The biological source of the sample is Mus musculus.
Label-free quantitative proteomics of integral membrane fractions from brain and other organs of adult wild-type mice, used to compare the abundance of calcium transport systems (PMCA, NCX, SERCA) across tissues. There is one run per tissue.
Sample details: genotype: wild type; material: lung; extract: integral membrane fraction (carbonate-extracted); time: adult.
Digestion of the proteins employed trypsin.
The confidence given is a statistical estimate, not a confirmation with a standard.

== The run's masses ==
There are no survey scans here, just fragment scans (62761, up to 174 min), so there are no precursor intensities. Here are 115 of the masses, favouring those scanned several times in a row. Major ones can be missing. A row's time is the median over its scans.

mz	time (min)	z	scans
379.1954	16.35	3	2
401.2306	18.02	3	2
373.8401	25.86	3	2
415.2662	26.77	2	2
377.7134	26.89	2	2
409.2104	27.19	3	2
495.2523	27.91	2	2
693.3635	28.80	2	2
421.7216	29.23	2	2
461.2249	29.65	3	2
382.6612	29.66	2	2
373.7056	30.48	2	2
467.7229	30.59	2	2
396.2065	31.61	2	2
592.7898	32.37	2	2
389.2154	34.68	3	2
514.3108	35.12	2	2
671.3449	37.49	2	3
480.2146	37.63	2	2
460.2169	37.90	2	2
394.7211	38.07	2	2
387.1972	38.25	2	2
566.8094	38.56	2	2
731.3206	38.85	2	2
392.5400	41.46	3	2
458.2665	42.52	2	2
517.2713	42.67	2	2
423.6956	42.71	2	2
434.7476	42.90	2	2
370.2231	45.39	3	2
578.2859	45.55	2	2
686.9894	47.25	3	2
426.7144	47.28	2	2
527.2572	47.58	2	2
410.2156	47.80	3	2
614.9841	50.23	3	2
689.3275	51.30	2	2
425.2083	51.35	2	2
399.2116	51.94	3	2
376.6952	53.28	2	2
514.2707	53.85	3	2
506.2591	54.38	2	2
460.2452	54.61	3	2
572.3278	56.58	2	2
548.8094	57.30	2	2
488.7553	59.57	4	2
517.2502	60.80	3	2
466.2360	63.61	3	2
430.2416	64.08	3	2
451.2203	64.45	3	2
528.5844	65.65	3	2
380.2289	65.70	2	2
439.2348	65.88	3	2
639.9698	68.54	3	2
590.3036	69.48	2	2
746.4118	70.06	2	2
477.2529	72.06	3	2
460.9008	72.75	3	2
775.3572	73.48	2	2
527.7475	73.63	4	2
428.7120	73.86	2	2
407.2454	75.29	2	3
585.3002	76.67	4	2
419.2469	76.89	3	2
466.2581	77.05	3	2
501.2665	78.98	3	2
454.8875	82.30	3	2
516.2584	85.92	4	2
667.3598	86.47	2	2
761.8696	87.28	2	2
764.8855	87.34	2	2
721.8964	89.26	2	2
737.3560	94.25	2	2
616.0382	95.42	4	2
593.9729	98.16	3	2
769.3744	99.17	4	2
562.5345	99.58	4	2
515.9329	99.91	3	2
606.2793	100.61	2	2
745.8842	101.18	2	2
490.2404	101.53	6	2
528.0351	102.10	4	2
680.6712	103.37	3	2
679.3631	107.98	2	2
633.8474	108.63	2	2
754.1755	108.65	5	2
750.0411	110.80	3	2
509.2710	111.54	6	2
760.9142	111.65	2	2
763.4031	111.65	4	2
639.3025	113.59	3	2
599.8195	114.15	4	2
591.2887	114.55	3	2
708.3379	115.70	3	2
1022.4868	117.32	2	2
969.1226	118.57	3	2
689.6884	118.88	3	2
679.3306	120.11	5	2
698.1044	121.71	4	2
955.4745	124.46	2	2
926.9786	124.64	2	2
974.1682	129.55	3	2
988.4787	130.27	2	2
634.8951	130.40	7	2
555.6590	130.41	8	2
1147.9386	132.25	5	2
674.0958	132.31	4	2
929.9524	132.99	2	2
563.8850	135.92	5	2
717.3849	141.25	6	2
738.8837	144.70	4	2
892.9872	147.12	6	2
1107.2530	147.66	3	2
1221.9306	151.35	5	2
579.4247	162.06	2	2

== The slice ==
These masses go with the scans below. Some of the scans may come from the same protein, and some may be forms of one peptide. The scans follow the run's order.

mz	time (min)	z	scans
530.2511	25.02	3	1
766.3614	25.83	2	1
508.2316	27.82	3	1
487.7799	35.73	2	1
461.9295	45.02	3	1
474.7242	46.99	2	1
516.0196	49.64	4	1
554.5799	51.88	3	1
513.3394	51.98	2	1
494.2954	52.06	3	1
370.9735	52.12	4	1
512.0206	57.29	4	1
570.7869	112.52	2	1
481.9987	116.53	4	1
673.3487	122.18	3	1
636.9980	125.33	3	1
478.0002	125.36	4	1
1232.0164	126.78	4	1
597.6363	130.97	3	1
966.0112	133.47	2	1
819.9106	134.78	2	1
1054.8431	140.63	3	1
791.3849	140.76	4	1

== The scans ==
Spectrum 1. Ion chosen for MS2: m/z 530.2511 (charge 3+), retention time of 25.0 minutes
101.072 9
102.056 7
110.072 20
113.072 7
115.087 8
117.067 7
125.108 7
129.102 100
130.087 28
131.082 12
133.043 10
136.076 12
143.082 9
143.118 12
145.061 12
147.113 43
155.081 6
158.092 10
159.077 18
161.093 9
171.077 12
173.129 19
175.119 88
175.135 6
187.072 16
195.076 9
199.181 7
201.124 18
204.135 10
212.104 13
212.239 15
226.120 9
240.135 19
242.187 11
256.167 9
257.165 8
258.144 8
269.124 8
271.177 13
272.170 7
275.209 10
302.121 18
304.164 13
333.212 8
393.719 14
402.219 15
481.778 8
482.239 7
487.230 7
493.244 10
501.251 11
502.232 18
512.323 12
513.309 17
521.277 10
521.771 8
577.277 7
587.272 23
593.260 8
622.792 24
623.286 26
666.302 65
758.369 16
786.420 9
What each peak is: y1 (147.113) | y3 (333.212) | y4 (493.244) | y6 (758.369) | y8^2 (501.251) | y10^2 (587.272) | y11^2 (622.792) | y12^2 (666.302) | b2 (145.061) | b3 (258.144) | y1-H2O (129.102) | y1-NH3 (130.087) | b3-H2O (240.135) | a2 (117.067) | immonium H (110.072) | immonium C(cam) (133.043)
Hits:
#1 GSLSAGDKDH(cam)AC(cam)SVK (0.65)

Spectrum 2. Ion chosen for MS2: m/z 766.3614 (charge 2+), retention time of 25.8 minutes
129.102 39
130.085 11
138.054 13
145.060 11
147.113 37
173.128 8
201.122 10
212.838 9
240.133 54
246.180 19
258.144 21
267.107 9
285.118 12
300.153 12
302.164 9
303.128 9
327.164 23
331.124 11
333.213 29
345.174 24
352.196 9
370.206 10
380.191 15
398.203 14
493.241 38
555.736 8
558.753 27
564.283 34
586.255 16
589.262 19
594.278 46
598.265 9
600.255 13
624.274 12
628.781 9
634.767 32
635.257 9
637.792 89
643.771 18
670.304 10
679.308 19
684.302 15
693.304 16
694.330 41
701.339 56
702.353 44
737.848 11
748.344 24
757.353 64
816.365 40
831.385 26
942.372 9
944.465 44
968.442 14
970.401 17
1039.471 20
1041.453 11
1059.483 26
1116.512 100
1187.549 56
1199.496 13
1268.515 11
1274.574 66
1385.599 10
What each peak is: y1 (147.113) | y2 (246.180) | y3 (333.213) | y4 (493.241) | y5 (564.283) | y6 (701.339) | y7 (816.365) | y8 (944.465) | y9 (1059.483) | y10 (1116.512) | y10^2 (558.753) | y11 (1187.549) | y11^2 (594.278) | y12 (1274.574) | y12^2 (637.792) | y13^2 (694.330) | y14^2 (737.848) | b2 (145.060) | b3 (258.144) | b4 (345.174) | b9 (831.385) | b10 (968.442) | b11 (1039.471) | b12 (1199.496) | b12^2 (600.255) | b13^2 (643.771) | b14 (1385.599) | b14^2 (693.304) | y1-H2O (129.102) | y1-NH3 (130.085) | y6-NH3 (684.302) | y12-H2O^2 (628.781) | b3-H2O (240.133) | b4-H2O (327.164) | b5-H2O (398.203) | b13-H2O (1268.515) | b13-H2O^2 (634.767) | b13-NH3^2 (635.257) | parent-H2O^2 (757.353) | internal SL-CO (173.128) | internal SL (201.122) | internal SAGD (331.124)
Hits:
#1 GSLSAGDKDHAC(cam)SVK (0.99)

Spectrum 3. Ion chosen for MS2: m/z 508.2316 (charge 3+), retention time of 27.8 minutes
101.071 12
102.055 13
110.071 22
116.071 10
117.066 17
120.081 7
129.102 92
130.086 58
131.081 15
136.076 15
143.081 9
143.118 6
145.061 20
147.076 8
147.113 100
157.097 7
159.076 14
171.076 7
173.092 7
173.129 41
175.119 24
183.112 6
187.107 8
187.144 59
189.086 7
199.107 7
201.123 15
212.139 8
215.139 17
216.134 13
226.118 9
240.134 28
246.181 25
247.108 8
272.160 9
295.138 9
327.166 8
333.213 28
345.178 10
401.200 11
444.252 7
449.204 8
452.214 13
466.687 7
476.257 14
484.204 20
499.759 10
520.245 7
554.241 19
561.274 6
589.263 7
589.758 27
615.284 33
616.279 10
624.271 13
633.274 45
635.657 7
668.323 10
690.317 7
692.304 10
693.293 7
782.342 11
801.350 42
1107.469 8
Relative to scan 2, this peptide measures about 9.04 Da lighter. Shared peaks include scan 2's b2, b4, y1, y2 and y3. Moved by the same mass, divided by the ion's charge: that scan's y4 to 484.204, y6 to 692.304, y10 to 1107.469, y10^2 to 554.241, y11^2 to 589.758.
What each peak is: y1 (147.113) | y2 (246.181) | y3 (333.213) | y4 (484.204) | y6 (692.304) | y10 (1107.469) | y10^2 (554.241) | y11^2 (589.758) | y12^2 (633.274) | b2 (145.061) | b4 (345.178) | b11^2 (520.245) | y1-H2O (129.102) | y1-NH3 (130.086) | y12-H2O^2 (624.271) | b3-H2O (240.134) | b4-H2O (327.166) | a2 (117.066) | internal SA-CO (131.081) | internal SA (159.076) | internal SL-CO (173.129) | internal SL-H2O (183.112) | internal SV (187.107) | internal SL (201.123) | internal LSA (272.160) | immonium H (110.071)
Hits:
#1 GSLSAGDKDHAC(triox)SVK (0.90)

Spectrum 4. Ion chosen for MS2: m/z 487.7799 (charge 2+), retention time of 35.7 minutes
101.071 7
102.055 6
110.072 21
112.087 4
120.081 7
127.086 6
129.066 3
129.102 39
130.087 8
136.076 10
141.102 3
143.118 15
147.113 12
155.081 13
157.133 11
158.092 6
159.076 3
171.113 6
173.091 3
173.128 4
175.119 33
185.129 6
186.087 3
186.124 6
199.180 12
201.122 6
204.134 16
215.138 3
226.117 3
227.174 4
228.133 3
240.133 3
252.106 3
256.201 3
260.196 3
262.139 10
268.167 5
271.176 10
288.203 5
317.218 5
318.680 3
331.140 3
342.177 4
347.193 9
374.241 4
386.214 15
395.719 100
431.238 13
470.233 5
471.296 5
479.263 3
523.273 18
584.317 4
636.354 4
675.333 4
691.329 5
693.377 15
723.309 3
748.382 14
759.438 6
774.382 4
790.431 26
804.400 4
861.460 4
What each peak is: y1 (175.119) | y4 (386.214) | y5 (523.273) | y5^2 (262.139) | y6 (636.354) | y6^2 (318.680) | y7 (693.377) | y7^2 (347.193) | y8 (790.431) | y8^2 (395.719) | y9 (861.460) | y9^2 (431.238) | b2 (185.129) | y1-NH3 (158.092) | a2 (157.133) | parent-NH3^2 (479.263) | internal PG-CO (127.086) | internal GL-CO (143.118) | internal PG (155.081) | internal GL (171.113) | internal APG (226.117) | internal PGL (268.167) | immonium H (110.072) | immonium R-NH3 (112.087)
Hits:
#1 LAPGLHGGPR (0.99)

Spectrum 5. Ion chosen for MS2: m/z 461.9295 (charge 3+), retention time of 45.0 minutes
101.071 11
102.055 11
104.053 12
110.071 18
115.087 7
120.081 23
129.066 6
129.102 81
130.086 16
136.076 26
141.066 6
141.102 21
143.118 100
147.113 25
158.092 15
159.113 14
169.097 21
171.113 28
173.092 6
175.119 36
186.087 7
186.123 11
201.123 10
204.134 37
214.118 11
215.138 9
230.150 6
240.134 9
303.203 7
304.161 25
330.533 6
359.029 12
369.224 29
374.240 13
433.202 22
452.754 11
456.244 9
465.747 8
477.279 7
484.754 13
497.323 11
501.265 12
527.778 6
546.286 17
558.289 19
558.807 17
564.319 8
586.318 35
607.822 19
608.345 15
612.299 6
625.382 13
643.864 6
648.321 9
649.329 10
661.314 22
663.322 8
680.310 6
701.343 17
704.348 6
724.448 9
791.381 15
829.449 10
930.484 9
What each peak is: y1 (175.119) | y3 (369.224) | y4 (497.323) | y5 (625.382) | y6 (724.448) | y8^2 (477.279) | y9^2 (558.807) | y10^2 (608.345) | y11^2 (643.864) | b2 (169.097) | y1-NH3 (158.092) | a2 (141.102) | immonium Q (101.071) | immonium Y (136.076)
Hits:
#1 PAVYTQVQKPPR (0.99)

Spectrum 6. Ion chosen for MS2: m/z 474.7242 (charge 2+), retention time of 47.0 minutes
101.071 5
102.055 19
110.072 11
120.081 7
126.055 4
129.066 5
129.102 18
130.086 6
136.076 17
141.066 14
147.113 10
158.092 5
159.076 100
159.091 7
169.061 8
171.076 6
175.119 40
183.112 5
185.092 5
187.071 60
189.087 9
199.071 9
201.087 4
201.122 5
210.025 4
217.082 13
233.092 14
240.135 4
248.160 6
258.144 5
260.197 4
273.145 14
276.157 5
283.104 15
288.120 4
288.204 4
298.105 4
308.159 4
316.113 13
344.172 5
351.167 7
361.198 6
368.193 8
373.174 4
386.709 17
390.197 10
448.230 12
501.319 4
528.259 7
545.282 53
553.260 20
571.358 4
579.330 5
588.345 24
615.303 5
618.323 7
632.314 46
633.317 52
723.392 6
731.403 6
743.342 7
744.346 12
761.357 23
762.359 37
What each peak is: y1 (147.113) | y2 (276.157) | y3 (390.197) | y4 (553.260) | b2 (169.061) | b3 (283.104) | y1-H2O (129.102) | y1-NH3 (130.086) | y2-H2O (258.144) | y3-NH3 (373.174) | a2 (141.066) | immonium Q (101.071) | immonium E (102.055) | immonium Y (136.076)
Hits:
#1 (pyro)-QGNIYNEK (0.90)
Probably mixed in: DAESPSWR (2+), giving y1 (175.119) | b2 (187.071) | b3 (316.113) | y2 (361.198) | y3 (448.230) | y4 (545.282) | y5 (632.314) | y6 (761.357)

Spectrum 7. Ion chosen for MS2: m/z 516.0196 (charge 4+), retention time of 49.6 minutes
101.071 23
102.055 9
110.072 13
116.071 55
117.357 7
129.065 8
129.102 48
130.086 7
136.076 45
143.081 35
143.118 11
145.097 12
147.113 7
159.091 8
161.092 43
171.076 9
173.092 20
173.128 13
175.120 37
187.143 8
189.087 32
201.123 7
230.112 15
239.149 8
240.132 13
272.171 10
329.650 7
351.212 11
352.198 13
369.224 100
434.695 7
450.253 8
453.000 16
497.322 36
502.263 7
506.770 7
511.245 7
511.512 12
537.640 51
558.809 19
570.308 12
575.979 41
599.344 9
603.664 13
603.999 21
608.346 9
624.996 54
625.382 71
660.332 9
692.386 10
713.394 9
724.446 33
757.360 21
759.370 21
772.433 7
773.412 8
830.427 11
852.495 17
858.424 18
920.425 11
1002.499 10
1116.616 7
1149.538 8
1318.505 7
Compared with scan 5, the neutral mass is about 677.28 Da heavier. Shared peaks include scan 5's y1, y3, y4, y5, y6, y9^2 and y10^2.
What each peak is: y1 (175.120) | y2 (272.171) | y3 (369.224) | y4 (497.322) | y5 (625.382) | y6 (724.446) | y7 (852.495) | y9 (1116.616) | y9^2 (558.809) | y10^2 (608.346) | y12^2 (692.386) | y14^3 (537.640) | y15^3 (575.979) | y16^3 (624.996) | b2 (189.087) | y3-H2O (351.212) | y3-NH3 (352.198) | y10-H2O^2 (599.344) | b2-H2O (171.076) | a2 (161.092) | parent-H2O^4 (511.512) | internal TQ (230.112) | internal PAVYTQ (660.332) | immonium Q (101.071) | immonium Y (136.076)
Hits:
#1 STM(ox)DARPAVYTQVQKPPR (0.99)

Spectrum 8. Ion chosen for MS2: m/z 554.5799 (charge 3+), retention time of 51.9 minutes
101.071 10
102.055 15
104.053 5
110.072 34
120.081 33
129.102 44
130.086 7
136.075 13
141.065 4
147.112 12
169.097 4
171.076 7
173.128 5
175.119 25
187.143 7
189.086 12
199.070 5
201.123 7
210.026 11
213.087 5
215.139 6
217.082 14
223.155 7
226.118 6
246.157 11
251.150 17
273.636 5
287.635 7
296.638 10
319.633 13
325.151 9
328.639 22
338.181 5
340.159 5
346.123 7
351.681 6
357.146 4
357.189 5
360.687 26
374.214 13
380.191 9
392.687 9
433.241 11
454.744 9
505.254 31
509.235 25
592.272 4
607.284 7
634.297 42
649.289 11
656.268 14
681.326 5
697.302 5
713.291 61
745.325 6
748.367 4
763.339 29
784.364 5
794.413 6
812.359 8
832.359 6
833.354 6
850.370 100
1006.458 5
What each peak is: y1 (175.119) | y2 (246.157) | y3 (374.214) | y4 (505.254) | y5 (634.297) | y6 (763.339) | y7 (850.370) | y9 (1006.458) | b2 (251.150) | b3 (380.191) | b4 (509.235) | b5 (656.268) | b5^2 (328.639) | b6 (713.291) | b6^2 (357.146) | b7 (812.359) | y3-NH3 (357.189) | y6-H2O (745.325) | y7-H2O (832.359) | b5-CH4SO (592.272) | b5-H2O^2 (319.633) | b6-CH4SO (649.289) | a2 (223.155) | a7 (784.364) | internal SE-CO (189.086) | internal SE-H2O (199.070) | internal SE (217.082) | internal SEE (346.123) | immonium Q (101.071) | immonium E (102.055) | immonium M (104.053) | immonium H (110.072)
Hits:
#1 HLEEM(ox)GVSEEMQAR (0.99)

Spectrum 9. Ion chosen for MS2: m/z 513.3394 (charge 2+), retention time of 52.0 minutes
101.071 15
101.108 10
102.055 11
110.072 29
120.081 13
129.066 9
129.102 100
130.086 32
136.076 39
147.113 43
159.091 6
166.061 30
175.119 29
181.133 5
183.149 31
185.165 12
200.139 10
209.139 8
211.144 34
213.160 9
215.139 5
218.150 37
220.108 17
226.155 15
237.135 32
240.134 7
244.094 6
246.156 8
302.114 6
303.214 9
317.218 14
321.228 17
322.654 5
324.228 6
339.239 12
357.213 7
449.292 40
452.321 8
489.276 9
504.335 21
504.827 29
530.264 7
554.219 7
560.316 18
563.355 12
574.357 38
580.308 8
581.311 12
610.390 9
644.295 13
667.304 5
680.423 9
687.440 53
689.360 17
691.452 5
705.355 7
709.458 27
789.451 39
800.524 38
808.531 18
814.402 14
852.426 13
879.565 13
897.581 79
What each peak is: y1 (147.113) | y2 (218.150) | y3 (317.218) | y6 (574.357) | y7 (687.440) | y8 (800.524) | y9 (897.581) | y9^2 (449.292) | b2 (226.155) | b3 (339.239) | b4 (452.321) | b6 (610.390) | b7 (709.458) | b8 (808.531) | b9 (879.565) | y1-H2O (129.102) | y1-NH3 (130.086) | y2-H2O (200.139) | b3-H2O (321.228) | b7-H2O (691.452) | a1 (101.108) | parent-H2O^2 (504.335) | parent-NH3^2 (504.827) | internal PL-CO (183.149) | internal PL (211.144) | internal PLI (324.228) | internal GTVV (357.213)
Hits:
#1 KPLIGTVVAK (0.99)
Probably mixed in: QDAQELYEAGEKR (3+), giving y1 (175.119) | b2 (244.094) | y2 (303.214) | y4 (489.276) | y5 (560.316) | y6 (689.360) | y7 (852.426)

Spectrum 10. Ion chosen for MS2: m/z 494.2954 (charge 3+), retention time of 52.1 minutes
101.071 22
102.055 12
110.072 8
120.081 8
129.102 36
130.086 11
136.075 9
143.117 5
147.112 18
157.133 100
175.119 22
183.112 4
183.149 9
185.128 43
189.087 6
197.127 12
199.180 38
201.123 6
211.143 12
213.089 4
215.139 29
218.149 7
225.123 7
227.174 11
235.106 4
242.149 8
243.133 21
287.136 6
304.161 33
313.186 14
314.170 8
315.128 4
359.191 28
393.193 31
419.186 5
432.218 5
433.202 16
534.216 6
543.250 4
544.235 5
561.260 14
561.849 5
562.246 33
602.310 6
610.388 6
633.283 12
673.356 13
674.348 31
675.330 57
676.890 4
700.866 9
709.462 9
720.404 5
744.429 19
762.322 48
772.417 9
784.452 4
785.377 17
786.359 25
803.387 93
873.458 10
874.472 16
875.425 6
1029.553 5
Relative to scan 9, the neutral mass is about 455.20 Da heavier. Shared peaks include scan 9's b6, b7 and y1. Shifted by that mass, divided by the ion's charge: scan 9's y2 to 673.356 (y6 here), y3 to 772.417 (y7 here), y6 to 1029.553 (y10 here), y9^2 to 676.890 (y13^2 here).
What each peak is: y1 (147.112) | y3 (359.191) | y5 (602.310) | y6 (673.356) | y7 (772.417) | y10 (1029.553) | y13^2 (676.890) | b6 (610.388) | b7 (709.462) | b11^2 (561.849) | y1-H2O (129.102) | y1-NH3 (130.086) | b4-NH3^2 (218.149)
Hits:
#1 KPLIGTVVAKDPDK (0.90)

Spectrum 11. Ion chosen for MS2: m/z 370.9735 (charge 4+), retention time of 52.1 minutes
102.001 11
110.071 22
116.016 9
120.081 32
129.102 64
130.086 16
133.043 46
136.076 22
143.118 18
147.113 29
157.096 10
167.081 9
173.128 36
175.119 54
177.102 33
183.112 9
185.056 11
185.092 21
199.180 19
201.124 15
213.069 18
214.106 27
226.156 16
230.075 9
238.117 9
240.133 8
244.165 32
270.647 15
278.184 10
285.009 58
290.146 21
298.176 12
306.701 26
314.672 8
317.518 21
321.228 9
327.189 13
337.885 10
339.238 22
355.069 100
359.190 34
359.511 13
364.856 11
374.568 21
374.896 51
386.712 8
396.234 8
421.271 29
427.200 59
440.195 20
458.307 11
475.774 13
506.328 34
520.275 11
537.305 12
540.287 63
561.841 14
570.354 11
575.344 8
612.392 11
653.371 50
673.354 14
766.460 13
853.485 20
The same neutral mass as scan 10, at another charge and at about the same time. Shared peaks include scan 10's b11^2, y1, y3 and y6.
What each peak is: y1 (147.113) | y3 (359.190) | y6 (673.354) | y7^2 (386.712) | b2 (226.156) | b3 (339.238) | b11^2 (561.841) | b11^3 (374.896) | y1-H2O (129.102) | y1-NH3 (130.086) | y8-H2O (853.485) | b3-H2O (321.228)
Hits:
#1 KPLIGTVVAKDPDK (0.90)

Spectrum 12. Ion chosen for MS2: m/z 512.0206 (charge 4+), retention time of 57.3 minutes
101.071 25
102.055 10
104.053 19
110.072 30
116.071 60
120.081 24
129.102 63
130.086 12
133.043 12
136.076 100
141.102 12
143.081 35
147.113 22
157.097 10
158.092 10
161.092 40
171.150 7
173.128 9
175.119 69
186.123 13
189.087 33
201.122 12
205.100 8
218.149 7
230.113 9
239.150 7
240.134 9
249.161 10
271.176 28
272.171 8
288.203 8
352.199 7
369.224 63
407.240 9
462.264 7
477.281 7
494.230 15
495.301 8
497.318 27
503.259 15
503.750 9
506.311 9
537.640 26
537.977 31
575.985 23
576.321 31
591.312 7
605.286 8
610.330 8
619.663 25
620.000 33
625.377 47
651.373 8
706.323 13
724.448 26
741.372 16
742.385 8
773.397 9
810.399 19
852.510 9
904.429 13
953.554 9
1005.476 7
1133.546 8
Against scan 7, the neutral mass is about 16.00 Da lighter. Recurring here: scan 7's y2, y3, y4, y5, y6, y7, y14^3 and y15^3. Moved by the same mass, divided by the ion's charge: that scan's y16^3 to 619.663.
What each peak is: y1 (175.119) | y2 (272.171) | y3 (369.224) | y4 (497.318) | y4^2 (249.161) | y5 (625.377) | y6 (724.448) | y7 (852.510) | y8 (953.554) | y8^2 (477.281) | y14^3 (537.640) | y15^3 (575.985) | y16^3 (619.663) | b2 (189.087) | y1-NH3 (158.092) | y3-NH3 (352.199) | a2 (161.092) | internal TQ (230.113) | immonium Q (101.071) | immonium M (104.053) | immonium Y (136.076) | y14^3 iso1 (537.977) | y15^3 iso1 (576.321) | y16^3 iso1 (620.000)
Hits:
#1 STMDARPAVYTQVQKPPR (0.99)

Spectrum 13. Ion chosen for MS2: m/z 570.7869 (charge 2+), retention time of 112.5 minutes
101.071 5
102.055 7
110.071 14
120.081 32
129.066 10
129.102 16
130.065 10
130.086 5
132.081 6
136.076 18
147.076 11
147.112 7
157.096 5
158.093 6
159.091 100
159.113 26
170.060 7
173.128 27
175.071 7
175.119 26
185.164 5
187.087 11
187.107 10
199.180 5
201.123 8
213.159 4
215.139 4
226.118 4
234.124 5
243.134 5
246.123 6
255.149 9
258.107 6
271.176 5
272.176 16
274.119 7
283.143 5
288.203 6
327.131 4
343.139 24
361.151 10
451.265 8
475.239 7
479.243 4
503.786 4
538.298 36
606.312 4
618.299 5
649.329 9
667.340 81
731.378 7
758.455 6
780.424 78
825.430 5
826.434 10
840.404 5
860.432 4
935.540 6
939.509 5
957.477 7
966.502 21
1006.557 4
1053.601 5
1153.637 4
What each peak is: y1 (175.119) | y2 (288.203) | y3 (451.265) | y4 (538.298) | y5 (667.340) | y6 (780.424) | y7 (966.502) | b2 (175.071) | b3 (361.151) | y1-NH3 (158.093) | y2-NH3 (271.176) | y5-H2O (649.329) | y7-NH3^2 (475.239) | b3-H2O (343.139) | a2 (147.076) | internal LE-CO (215.139) | internal LE (243.134) | internal SW-CO (246.123) | internal SW (274.119) | immonium E (102.055) | immonium Y (136.076) | immonium W (159.091)
Hits:
#1 SSWLESYLR (0.99)

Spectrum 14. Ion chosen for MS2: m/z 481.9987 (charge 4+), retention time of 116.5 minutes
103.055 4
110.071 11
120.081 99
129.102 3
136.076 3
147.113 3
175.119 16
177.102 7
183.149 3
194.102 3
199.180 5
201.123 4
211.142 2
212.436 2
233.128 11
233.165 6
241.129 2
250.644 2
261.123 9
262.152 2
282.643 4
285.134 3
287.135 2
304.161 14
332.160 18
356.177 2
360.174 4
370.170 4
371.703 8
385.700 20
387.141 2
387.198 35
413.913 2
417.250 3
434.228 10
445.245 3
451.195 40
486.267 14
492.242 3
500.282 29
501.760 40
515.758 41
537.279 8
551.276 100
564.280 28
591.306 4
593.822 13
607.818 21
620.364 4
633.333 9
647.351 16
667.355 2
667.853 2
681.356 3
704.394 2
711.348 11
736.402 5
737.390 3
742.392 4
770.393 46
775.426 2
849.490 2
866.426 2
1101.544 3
What each peak is: y1 (175.119) | y2 (304.161) | y3 (451.195) | y4 (564.280) | y4^2 (282.643) | y5 (711.348) | y5^2 (356.177) | b4 (486.267) | b5 (633.333) | b6 (770.393) | b6^2 (385.700) | b7^2 (434.228) | b8^2 (515.758) | b9 (1101.544) | b9^2 (551.276) | b10^2 (607.818) | b11^2 (681.356) | y2-NH3 (287.135) | y3-CH4SO (387.198) | y4-CH4SO (500.282) | y4-CH4SO^2 (250.644) | y5-CH4SO (647.351) | b2-NH3 (241.129) | internal PY-CO (233.128) | internal PY (261.123) | internal FH (285.134) | internal PYA (332.160) | internal PYAI (445.245) | immonium H (110.071) | immonium F (120.081) | immonium Y (136.076)
Hits:
#1 TRLDFHPYAIFLM(ox)ER (0.99)

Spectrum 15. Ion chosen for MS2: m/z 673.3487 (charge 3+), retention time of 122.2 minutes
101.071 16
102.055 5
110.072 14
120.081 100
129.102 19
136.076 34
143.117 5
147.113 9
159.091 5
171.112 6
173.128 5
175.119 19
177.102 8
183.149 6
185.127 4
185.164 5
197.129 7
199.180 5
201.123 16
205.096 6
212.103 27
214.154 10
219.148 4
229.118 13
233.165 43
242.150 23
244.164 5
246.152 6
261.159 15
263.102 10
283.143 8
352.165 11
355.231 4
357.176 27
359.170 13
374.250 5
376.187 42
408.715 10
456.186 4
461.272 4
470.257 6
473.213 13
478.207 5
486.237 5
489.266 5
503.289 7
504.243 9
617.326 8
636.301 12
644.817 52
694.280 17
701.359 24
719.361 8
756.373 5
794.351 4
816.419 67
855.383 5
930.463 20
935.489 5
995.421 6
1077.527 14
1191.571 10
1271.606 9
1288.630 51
What each peak is: y1 (175.119) | y2 (246.152) | y3 (374.250) | y4 (503.289) | y6 (719.361) | y7 (816.419) | y7^2 (408.715) | y8 (930.463) | y9 (1077.527) | y10 (1191.571) | y11 (1288.630) | y11^2 (644.817) | y12^2 (701.359) | b2 (261.159) | b3 (376.187) | b4 (489.266) | b5 (617.326) | y11-NH3 (1271.606) | y11-NH3^2 (636.301) | y13-H2O^2 (756.373) | a2 (233.165) | a4 (461.272) | internal DL-CO (201.123) | internal PN (212.103) | internal LQ-CO (214.154) | internal DL (229.118) | internal LQ (242.150) | internal FD (263.102) | internal LQL (355.231) | internal DLQ (357.176) | internal PNF (359.170) | internal DLQL (470.257) | internal PNFN (473.213) | internal FDLQ (504.243) | immonium Q (101.071) | immonium E (102.055) | immonium F (120.081)
Hits:
#1 IFDLQLPNFNPSEEKAR (0.99)

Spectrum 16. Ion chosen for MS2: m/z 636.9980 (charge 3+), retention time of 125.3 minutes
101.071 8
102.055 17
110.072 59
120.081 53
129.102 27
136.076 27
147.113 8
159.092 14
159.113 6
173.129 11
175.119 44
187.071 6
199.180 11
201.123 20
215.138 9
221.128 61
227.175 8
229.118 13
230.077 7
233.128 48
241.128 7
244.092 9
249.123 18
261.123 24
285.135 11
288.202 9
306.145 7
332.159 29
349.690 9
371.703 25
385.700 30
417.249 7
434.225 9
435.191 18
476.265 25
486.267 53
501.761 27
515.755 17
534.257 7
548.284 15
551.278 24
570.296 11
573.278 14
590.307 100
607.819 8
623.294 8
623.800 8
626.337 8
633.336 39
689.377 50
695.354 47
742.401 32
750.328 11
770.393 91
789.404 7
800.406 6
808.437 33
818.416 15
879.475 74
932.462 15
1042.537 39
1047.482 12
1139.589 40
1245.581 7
Compared with scan 14, the neutral mass is about 15.99 Da lighter. Recurring here: scan 14's b5, b6, b6^2, b7^2, b8^2, b9^2, b10^2 and y1. Moved by the same mass: that scan's y4 to 548.284, y5 to 695.354.
What each peak is: y1 (175.119) | y4 (548.284) | y5 (695.354) | y6 (808.437) | y7 (879.475) | y8 (1042.537) | y9 (1139.589) | y9^2 (570.296) | b4 (486.267) | b5 (633.336) | b6 (770.393) | b6^2 (385.700) | b7^2 (434.225) | b8^2 (515.755) | b9^2 (551.278) | b10^2 (607.819) | b2-NH3 (241.128) | a6 (742.401) | internal LD-CO (201.123) | internal LD (229.118) | internal PY-CO (233.128) | internal PY (261.123) | internal FH (285.135) | internal PYA (332.159) | immonium E (102.055) | immonium H (110.072) | immonium F (120.081) | immonium Y (136.076)
Hits:
#1 TRLDFHPYAIFLMER (0.99)
Probably mixed in: TFGEVTDLDNEVNGMLR (3+), giving b2 (249.123) | y2 (288.202) | b3 (306.145) | y4 (476.265) | b5 (534.257) | y5 (590.307) | y6 (689.377) | b7 (750.328) | y7 (818.416) | y8 (932.462) | y9 (1047.482)

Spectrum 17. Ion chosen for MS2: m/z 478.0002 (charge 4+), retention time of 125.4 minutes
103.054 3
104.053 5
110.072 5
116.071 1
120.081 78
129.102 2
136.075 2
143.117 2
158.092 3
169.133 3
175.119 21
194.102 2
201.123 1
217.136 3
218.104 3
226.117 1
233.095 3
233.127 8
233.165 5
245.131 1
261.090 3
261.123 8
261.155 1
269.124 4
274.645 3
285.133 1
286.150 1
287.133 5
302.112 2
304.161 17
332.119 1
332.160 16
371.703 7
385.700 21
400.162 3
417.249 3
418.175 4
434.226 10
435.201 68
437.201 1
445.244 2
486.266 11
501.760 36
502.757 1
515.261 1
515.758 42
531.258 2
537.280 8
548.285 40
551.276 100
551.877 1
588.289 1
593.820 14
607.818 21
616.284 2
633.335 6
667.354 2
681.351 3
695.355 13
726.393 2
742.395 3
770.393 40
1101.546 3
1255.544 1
The same neutral mass as scan 16, at another charge and at about the same time. Recurring here: that scan's b6^2, b7^2, b8^2, b9^2, b10^2, y1, y4 and y5.
What each peak is: y1 (175.119) | y2 (304.161) | y3 (435.201) | y3^2 (218.104) | y4 (548.285) | y4^2 (274.645) | y5 (695.355) | b4 (486.266) | b5 (633.335) | b6 (770.393) | b6^2 (385.700) | b7^2 (434.226) | b8^2 (515.758) | b9 (1101.546) | b9^2 (551.276) | b10^2 (607.818) | b11^2 (681.351) | y1-NH3 (158.092) | y2-H2O (286.150) | y2-NH3 (287.133) | y3-NH3 (418.175) | y4-NH3 (531.258) | a6 (742.395) | internal LM-CO (217.136) | internal ME-CO (233.095) | internal PY-CO (233.127) | internal LM (245.131) | internal ME (261.090) | internal PY (261.123) | internal FH (285.133) | internal PYA (332.160) | internal DFH (400.162) | internal PYAI (445.244) | immonium M (104.053) | immonium H (110.072) | immonium F (120.081) | immonium Y (136.075)
Hits:
#1 TRLDFHPYAIFLMER (0.99)

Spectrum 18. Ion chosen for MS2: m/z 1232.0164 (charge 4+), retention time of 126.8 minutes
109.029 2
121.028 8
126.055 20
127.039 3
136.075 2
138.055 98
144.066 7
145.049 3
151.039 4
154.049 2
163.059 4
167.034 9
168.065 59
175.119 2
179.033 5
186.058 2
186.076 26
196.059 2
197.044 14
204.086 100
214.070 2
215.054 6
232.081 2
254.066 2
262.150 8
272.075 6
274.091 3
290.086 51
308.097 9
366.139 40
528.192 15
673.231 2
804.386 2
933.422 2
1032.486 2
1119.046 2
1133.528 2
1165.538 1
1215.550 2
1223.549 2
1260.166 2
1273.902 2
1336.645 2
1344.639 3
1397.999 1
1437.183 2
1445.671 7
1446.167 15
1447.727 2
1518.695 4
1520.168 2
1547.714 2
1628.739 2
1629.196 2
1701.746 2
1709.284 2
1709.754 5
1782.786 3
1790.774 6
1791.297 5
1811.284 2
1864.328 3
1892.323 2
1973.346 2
What each peak is: y1 (175.119) | y2 (262.150) | y7 (804.386) | y8 (933.422) | y9 (1032.486) | y10 (1133.528) | y19^2 (1165.538) | HexNAc fragment oxonium (138.055) | HexNAc fragment oxonium (144.066) | HexNAc-2H2O oxonium (168.065) | HexNAc-H2O oxonium (186.076) | HexNAc oxonium (204.086) | NeuGc-H2O oxonium (290.086) | NeuGc oxonium (308.097) | HexHexNAc oxonium (366.139) | Hex2HexNAc oxonium (528.192) | Y1^2 (1445.671) | Y1+Fuc^2 (1518.695) | Y4^2 (1709.284) | immonium Y (136.075) | Y1^2 iso1 (1446.167)
Hits:
#1 ELDRETYAWYN(HexNAc4Hex6Fuc1NeuGc1)LTVEANELDSR (0.90)

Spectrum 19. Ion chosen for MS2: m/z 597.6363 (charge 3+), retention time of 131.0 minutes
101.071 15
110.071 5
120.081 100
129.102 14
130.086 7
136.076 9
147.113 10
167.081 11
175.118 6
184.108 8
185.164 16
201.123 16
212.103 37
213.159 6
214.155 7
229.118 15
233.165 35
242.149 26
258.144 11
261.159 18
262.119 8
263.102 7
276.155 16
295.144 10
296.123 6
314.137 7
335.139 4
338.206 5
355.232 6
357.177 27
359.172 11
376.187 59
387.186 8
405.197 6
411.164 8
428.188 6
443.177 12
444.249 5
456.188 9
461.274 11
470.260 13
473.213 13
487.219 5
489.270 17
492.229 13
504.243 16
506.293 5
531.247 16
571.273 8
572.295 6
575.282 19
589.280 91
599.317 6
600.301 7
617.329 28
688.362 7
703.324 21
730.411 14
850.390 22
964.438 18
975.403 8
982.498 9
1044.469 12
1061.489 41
Against scan 15, the neutral mass is about 227.14 Da lighter. The peaks in common include that scan's b2, b3, b4 and b5. Moved by the same mass, divided by the ion's charge: scan 15's y3 to 147.113 (y1 here), y4 to 276.155 (y2 here), y6 to 492.229 (y4 here), y7 to 589.280 (y5 here), y7^2 to 295.144 (y5^2 here).
What each peak is: y1 (147.113) | y2 (276.155) | y3 (405.197) | y4 (492.229) | y5 (589.280) | y5^2 (295.144) | y6 (703.324) | y7 (850.390) | y8 (964.438) | y9 (1061.489) | y9^2 (531.247) | b2 (261.159) | b3 (376.187) | b4 (489.270) | b5 (617.329) | b6 (730.411) | y1-H2O (129.102) | y1-NH3 (130.086) | y2-H2O (258.144) | y3-H2O (387.186) | y5-H2O (571.273) | y9-NH3 (1044.469) | b5-H2O (599.317) | b5-NH3 (600.301) | a2 (233.165) | a4 (461.274) | internal PN-CO (184.108) | internal DL-CO (201.123) | internal PN (212.103) | internal LQ-CO (214.155) | internal DL (229.118) | internal LQ (242.149) | internal NF (262.119) | internal FD (263.102) | internal PSE-H2O (296.123) | internal PSE (314.137) | internal LQL (355.232) | internal DLQ (357.177) | internal PNF (359.172) | internal PSEE (443.177) | internal DLQL (470.260) | internal PNFN (473.213) | internal FDLQ (504.243) | immonium Q (101.071) | immonium F (120.081)
Hits:
#1 IFDLQLPNFNPSEEK (0.99)

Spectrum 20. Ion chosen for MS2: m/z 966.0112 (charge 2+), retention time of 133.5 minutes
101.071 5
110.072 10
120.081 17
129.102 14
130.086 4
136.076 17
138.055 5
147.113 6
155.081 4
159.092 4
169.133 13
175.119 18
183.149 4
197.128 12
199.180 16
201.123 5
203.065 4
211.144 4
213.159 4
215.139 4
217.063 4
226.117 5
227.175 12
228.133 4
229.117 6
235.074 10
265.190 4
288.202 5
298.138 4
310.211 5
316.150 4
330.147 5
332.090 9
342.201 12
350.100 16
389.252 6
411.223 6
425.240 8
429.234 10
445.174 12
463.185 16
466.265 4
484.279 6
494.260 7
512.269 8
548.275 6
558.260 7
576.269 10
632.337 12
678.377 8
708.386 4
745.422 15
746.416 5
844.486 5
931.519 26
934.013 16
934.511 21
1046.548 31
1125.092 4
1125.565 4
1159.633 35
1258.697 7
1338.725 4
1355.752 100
What each peak is: y1 (175.119) | y2 (288.202) | y3 (389.252) | y5 (632.337) | y6 (745.422) | y7 (844.486) | y8 (931.519) | y8^2 (466.265) | y9 (1046.548) | y10 (1159.633) | y11 (1258.697) | y12 (1355.752) | y12^2 (678.377) | b2 (227.175) | b3 (342.201) | b4 (429.234) | b5 (576.269) | y12-NH3 (1338.725) | b4-H2O (411.223) | b5-CH4SO (512.269) | b5-H2O (558.260) | a2 (199.180) | a5 (548.275) | parent-CH4SO^2 (934.013) | internal PV-CO (169.133) | internal PV (197.128) | internal LD-CO (201.123) | internal DS (203.065) | internal VL (213.159) | internal TL (215.139) | internal SM(ox)-H2O (217.063) | internal LN (228.133) | internal LD (229.117) | internal SM(ox) (235.074) | internal LDS-H2O (298.138) | internal PVL (310.211) | internal LDS (316.150) | internal DSM(ox)-H2O (332.090) | internal DSM(ox) (350.100) | internal PVLD (425.240) | internal LDSM(ox) (463.185) | parent-CH4SO^2 iso1 (934.511)
Hits:
#1 ILDSM(ox)PVLDSVLNETLR (0.99)

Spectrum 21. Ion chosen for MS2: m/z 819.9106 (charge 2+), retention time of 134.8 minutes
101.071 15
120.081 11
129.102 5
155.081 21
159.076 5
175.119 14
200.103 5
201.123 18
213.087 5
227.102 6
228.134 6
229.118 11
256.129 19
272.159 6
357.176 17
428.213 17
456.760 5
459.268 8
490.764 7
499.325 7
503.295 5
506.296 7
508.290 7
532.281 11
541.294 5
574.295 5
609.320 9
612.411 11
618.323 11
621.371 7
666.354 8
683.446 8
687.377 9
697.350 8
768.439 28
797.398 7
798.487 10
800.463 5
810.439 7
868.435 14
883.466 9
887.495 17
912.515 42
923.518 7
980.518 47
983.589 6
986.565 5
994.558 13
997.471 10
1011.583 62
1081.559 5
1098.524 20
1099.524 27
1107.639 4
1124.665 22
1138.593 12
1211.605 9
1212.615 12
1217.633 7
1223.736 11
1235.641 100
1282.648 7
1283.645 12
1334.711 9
What each peak is: y1 (175.119) | y4 (503.295) | y5 (666.354) | y6 (797.398) | y7 (868.435) | y8 (997.471) | y9 (1098.524) | y10 (1211.605) | y11 (1282.648) | b2 (229.118) | b3 (357.176) | b4 (428.213) | b5 (541.294) | y12-NH3^2 (697.350) | a2 (201.123) | immonium Q (101.071) | y9 iso1 (1099.524) | y10 iso1 (1212.615)
Hits:
#1 DLQALTEAMYTNLR (0.99)
Probably mixed in: KGTVLLADNVIVPGTPDFLAYVR (3+), giving b5 (499.325) | y4 (508.290) | b6 (612.411) | y5 (621.371) | b7 (683.446) | y6 (768.439) | y7 (883.466) | b9 (912.515) | y8 (980.518) | b10 (1011.583) | y9 (1081.559) | b11 (1124.665) | y10 (1138.593) | b12 (1223.736) | y11 (1235.641) | y12 (1334.711)

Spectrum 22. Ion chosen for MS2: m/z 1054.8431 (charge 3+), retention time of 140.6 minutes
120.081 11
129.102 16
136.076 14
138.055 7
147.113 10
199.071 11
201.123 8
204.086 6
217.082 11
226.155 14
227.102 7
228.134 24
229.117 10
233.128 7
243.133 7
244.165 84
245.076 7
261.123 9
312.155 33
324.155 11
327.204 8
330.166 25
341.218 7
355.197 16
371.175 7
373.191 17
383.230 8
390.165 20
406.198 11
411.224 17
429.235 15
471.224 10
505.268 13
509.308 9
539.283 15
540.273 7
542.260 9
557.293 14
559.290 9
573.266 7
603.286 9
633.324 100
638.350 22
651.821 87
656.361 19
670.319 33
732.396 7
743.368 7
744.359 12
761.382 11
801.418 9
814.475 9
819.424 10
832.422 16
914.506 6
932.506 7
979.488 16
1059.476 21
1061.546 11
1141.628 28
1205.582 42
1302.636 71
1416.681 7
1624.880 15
What each peak is: y1 (147.113) | y2 (244.165) | y5 (633.324) | y6 (761.382) | y7 (832.422) | y8 (979.488) | y10 (1205.582) | y11 (1302.636) | y11^2 (651.821) | y12 (1416.681) | b2 (217.082) | b3 (330.166) | b4 (429.235) | b5 (557.293) | b6 (656.361) | b7 (819.424) | b8 (932.506) | b9 (1061.546) | y1-H2O (129.102) | y2-H2O (226.155) | y3-H2O (355.197) | y6-H2O (743.368) | y6-NH3 (744.359) | b2-H2O (199.071) | b3-H2O (312.155) | b4-H2O (411.224) | b5-H2O (539.283) | b6-H2O (638.350) | b7-H2O (801.418) | b8-H2O (914.506) | internal SI (201.123) | internal PE (227.102) | internal VQ (228.134) | internal EV (229.117) | internal PY-CO (233.128) | internal IE (243.133) | internal DE (245.076) | internal PY (261.123) | internal PPE (324.155) | internal VQV (327.204) | internal IVQ (341.218) | internal PYE (390.165) | internal YIE (406.198) | internal PPEF (471.224) | internal VYIE (505.268) | internal PPEFA (542.260) | internal PEFAQ (573.266) | internal PPEFAQ (670.319) | immonium F (120.081) | immonium Y (136.076)
Hits:
#1 ESIVQVYIEVLDENDNPPEFAQPYEPK (0.99)

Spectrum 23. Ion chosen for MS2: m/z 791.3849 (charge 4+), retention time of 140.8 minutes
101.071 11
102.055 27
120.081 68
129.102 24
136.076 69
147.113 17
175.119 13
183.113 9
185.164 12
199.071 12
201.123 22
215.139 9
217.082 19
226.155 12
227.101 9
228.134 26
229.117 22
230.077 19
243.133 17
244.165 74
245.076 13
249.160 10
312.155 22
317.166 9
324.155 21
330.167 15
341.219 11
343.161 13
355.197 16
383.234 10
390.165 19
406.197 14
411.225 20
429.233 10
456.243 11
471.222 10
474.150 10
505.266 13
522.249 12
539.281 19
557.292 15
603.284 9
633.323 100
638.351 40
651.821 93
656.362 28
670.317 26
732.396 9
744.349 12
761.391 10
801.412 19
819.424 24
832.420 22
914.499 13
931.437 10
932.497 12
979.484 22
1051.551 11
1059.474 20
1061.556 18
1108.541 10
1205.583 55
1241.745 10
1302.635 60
The same neutral mass as scan 22, in a different charge state and at about the same time. The peaks in common include that scan's y2, y5, y6, y7, y8, y10, y11 and y11^2.
What each peak is: y1 (147.113) | y2 (244.165) | y5 (633.323) | y5^2 (317.166) | y6 (761.391) | y7 (832.420) | y8 (979.484) | y9 (1108.541) | y10 (1205.583) | y11 (1302.635) | y11^2 (651.821) | b2 (217.082) | b3 (330.167) | b4 (429.233) | b5 (557.292) | b6 (656.362) | b7 (819.424) | b9 (1061.556) | y1-H2O (129.102) | y2-H2O (226.155) | y3-H2O (355.197) | y6-NH3 (744.349) | b2-H2O (199.071) | b3-H2O (312.155) | b4-H2O (411.225) | b5-H2O (539.281) | b6-H2O (638.351) | b7-H2O (801.412) | b8-H2O (914.499) | a1 (102.055) | internal SI-H2O (183.113) | internal SI (201.123) | internal IE-CO (215.139) | internal PE (227.101) | internal VQ (228.134) | internal EV (229.117) | internal ND (230.077) | internal IE (243.133) | internal DE (245.076) | internal PPE (324.155) | internal IVQ (341.219) | internal PYE (390.165) | internal YIE (406.197) | internal PPEF (471.222) | internal DEND (474.150) | internal VYIE (505.266) | internal PPEFAQ (670.317) | immonium Q (101.071) | immonium F (120.081) | immonium Y (136.076)
Hits:
#1 ESIVQVYIEVLDENDNPPEFAQPYEPK (0.99)

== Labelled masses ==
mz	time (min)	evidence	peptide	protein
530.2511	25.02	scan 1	GSLSAGDKDH(cam)AC(cam)SVK (uncertain)	Ptgis, if the peptide is right
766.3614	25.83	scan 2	GSLSAGDKDHAC(cam)SVK	Ptgis
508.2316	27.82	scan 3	GSLSAGDKDHAC(triox)SVK	Ptgis
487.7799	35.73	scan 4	LAPGLHGGPR	Cdh5
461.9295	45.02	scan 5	PAVYTQVQKPPR	Cdh5
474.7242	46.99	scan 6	(pyro)-QGNIYNEK	Cdh5
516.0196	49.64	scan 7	STM(ox)DARPAVYTQVQKPPR	Cdh5
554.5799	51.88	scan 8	HLEEM(ox)GVSEEMQAR	Ptgis
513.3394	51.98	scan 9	KPLIGTVVAK	Cdh5
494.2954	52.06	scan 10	KPLIGTVVAKDPDK	Cdh5
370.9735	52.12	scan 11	KPLIGTVVAKDPDK	Cdh5
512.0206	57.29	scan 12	STMDARPAVYTQVQKPPR	Cdh5
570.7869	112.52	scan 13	SSWLESYLR	Ptgis
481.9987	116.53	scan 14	TRLDFHPYAIFLM(ox)ER	Ptgis
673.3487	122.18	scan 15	IFDLQLPNFNPSEEKAR	Ptgis
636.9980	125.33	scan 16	TRLDFHPYAIFLMER	Ptgis
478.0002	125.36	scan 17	TRLDFHPYAIFLMER	Ptgis
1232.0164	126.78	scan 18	ELDRETYAWYN(HexNAc4Hex6Fuc1NeuGc1)LTVEANELDSR	Cdh5
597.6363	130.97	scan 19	IFDLQLPNFNPSEEK	Ptgis
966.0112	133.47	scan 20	ILDSM(ox)PVLDSVLNETLR	Ptgis
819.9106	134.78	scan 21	DLQALTEAMYTNLR	Ptgis
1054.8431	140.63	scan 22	ESIVQVYIEVLDENDNPPEFAQPYEPK	Cdh5
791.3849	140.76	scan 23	ESIVQVYIEVLDENDNPPEFAQPYEPK	Cdh5

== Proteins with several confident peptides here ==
- Scans 2, 3, 8, 13, 14, 15, 16, 17, 19, 20 and 21: 8 peptides of Prostacyclin synthase (Ptgis, O35074). These scans cover residues 93-124, 133-146, 221-235, 254-276 and 335-351 of its 501 residues. Scan 1 may belong here too.
- Scans 4, 5, 6, 7, 9, 10, 11, 12, 18, 22 and 23: 8 peptides of Cadherin-5 (Cdh5, P55284). These scans cover residues 386-399, 423-452, 459-485 and 676-703 of its 784 residues.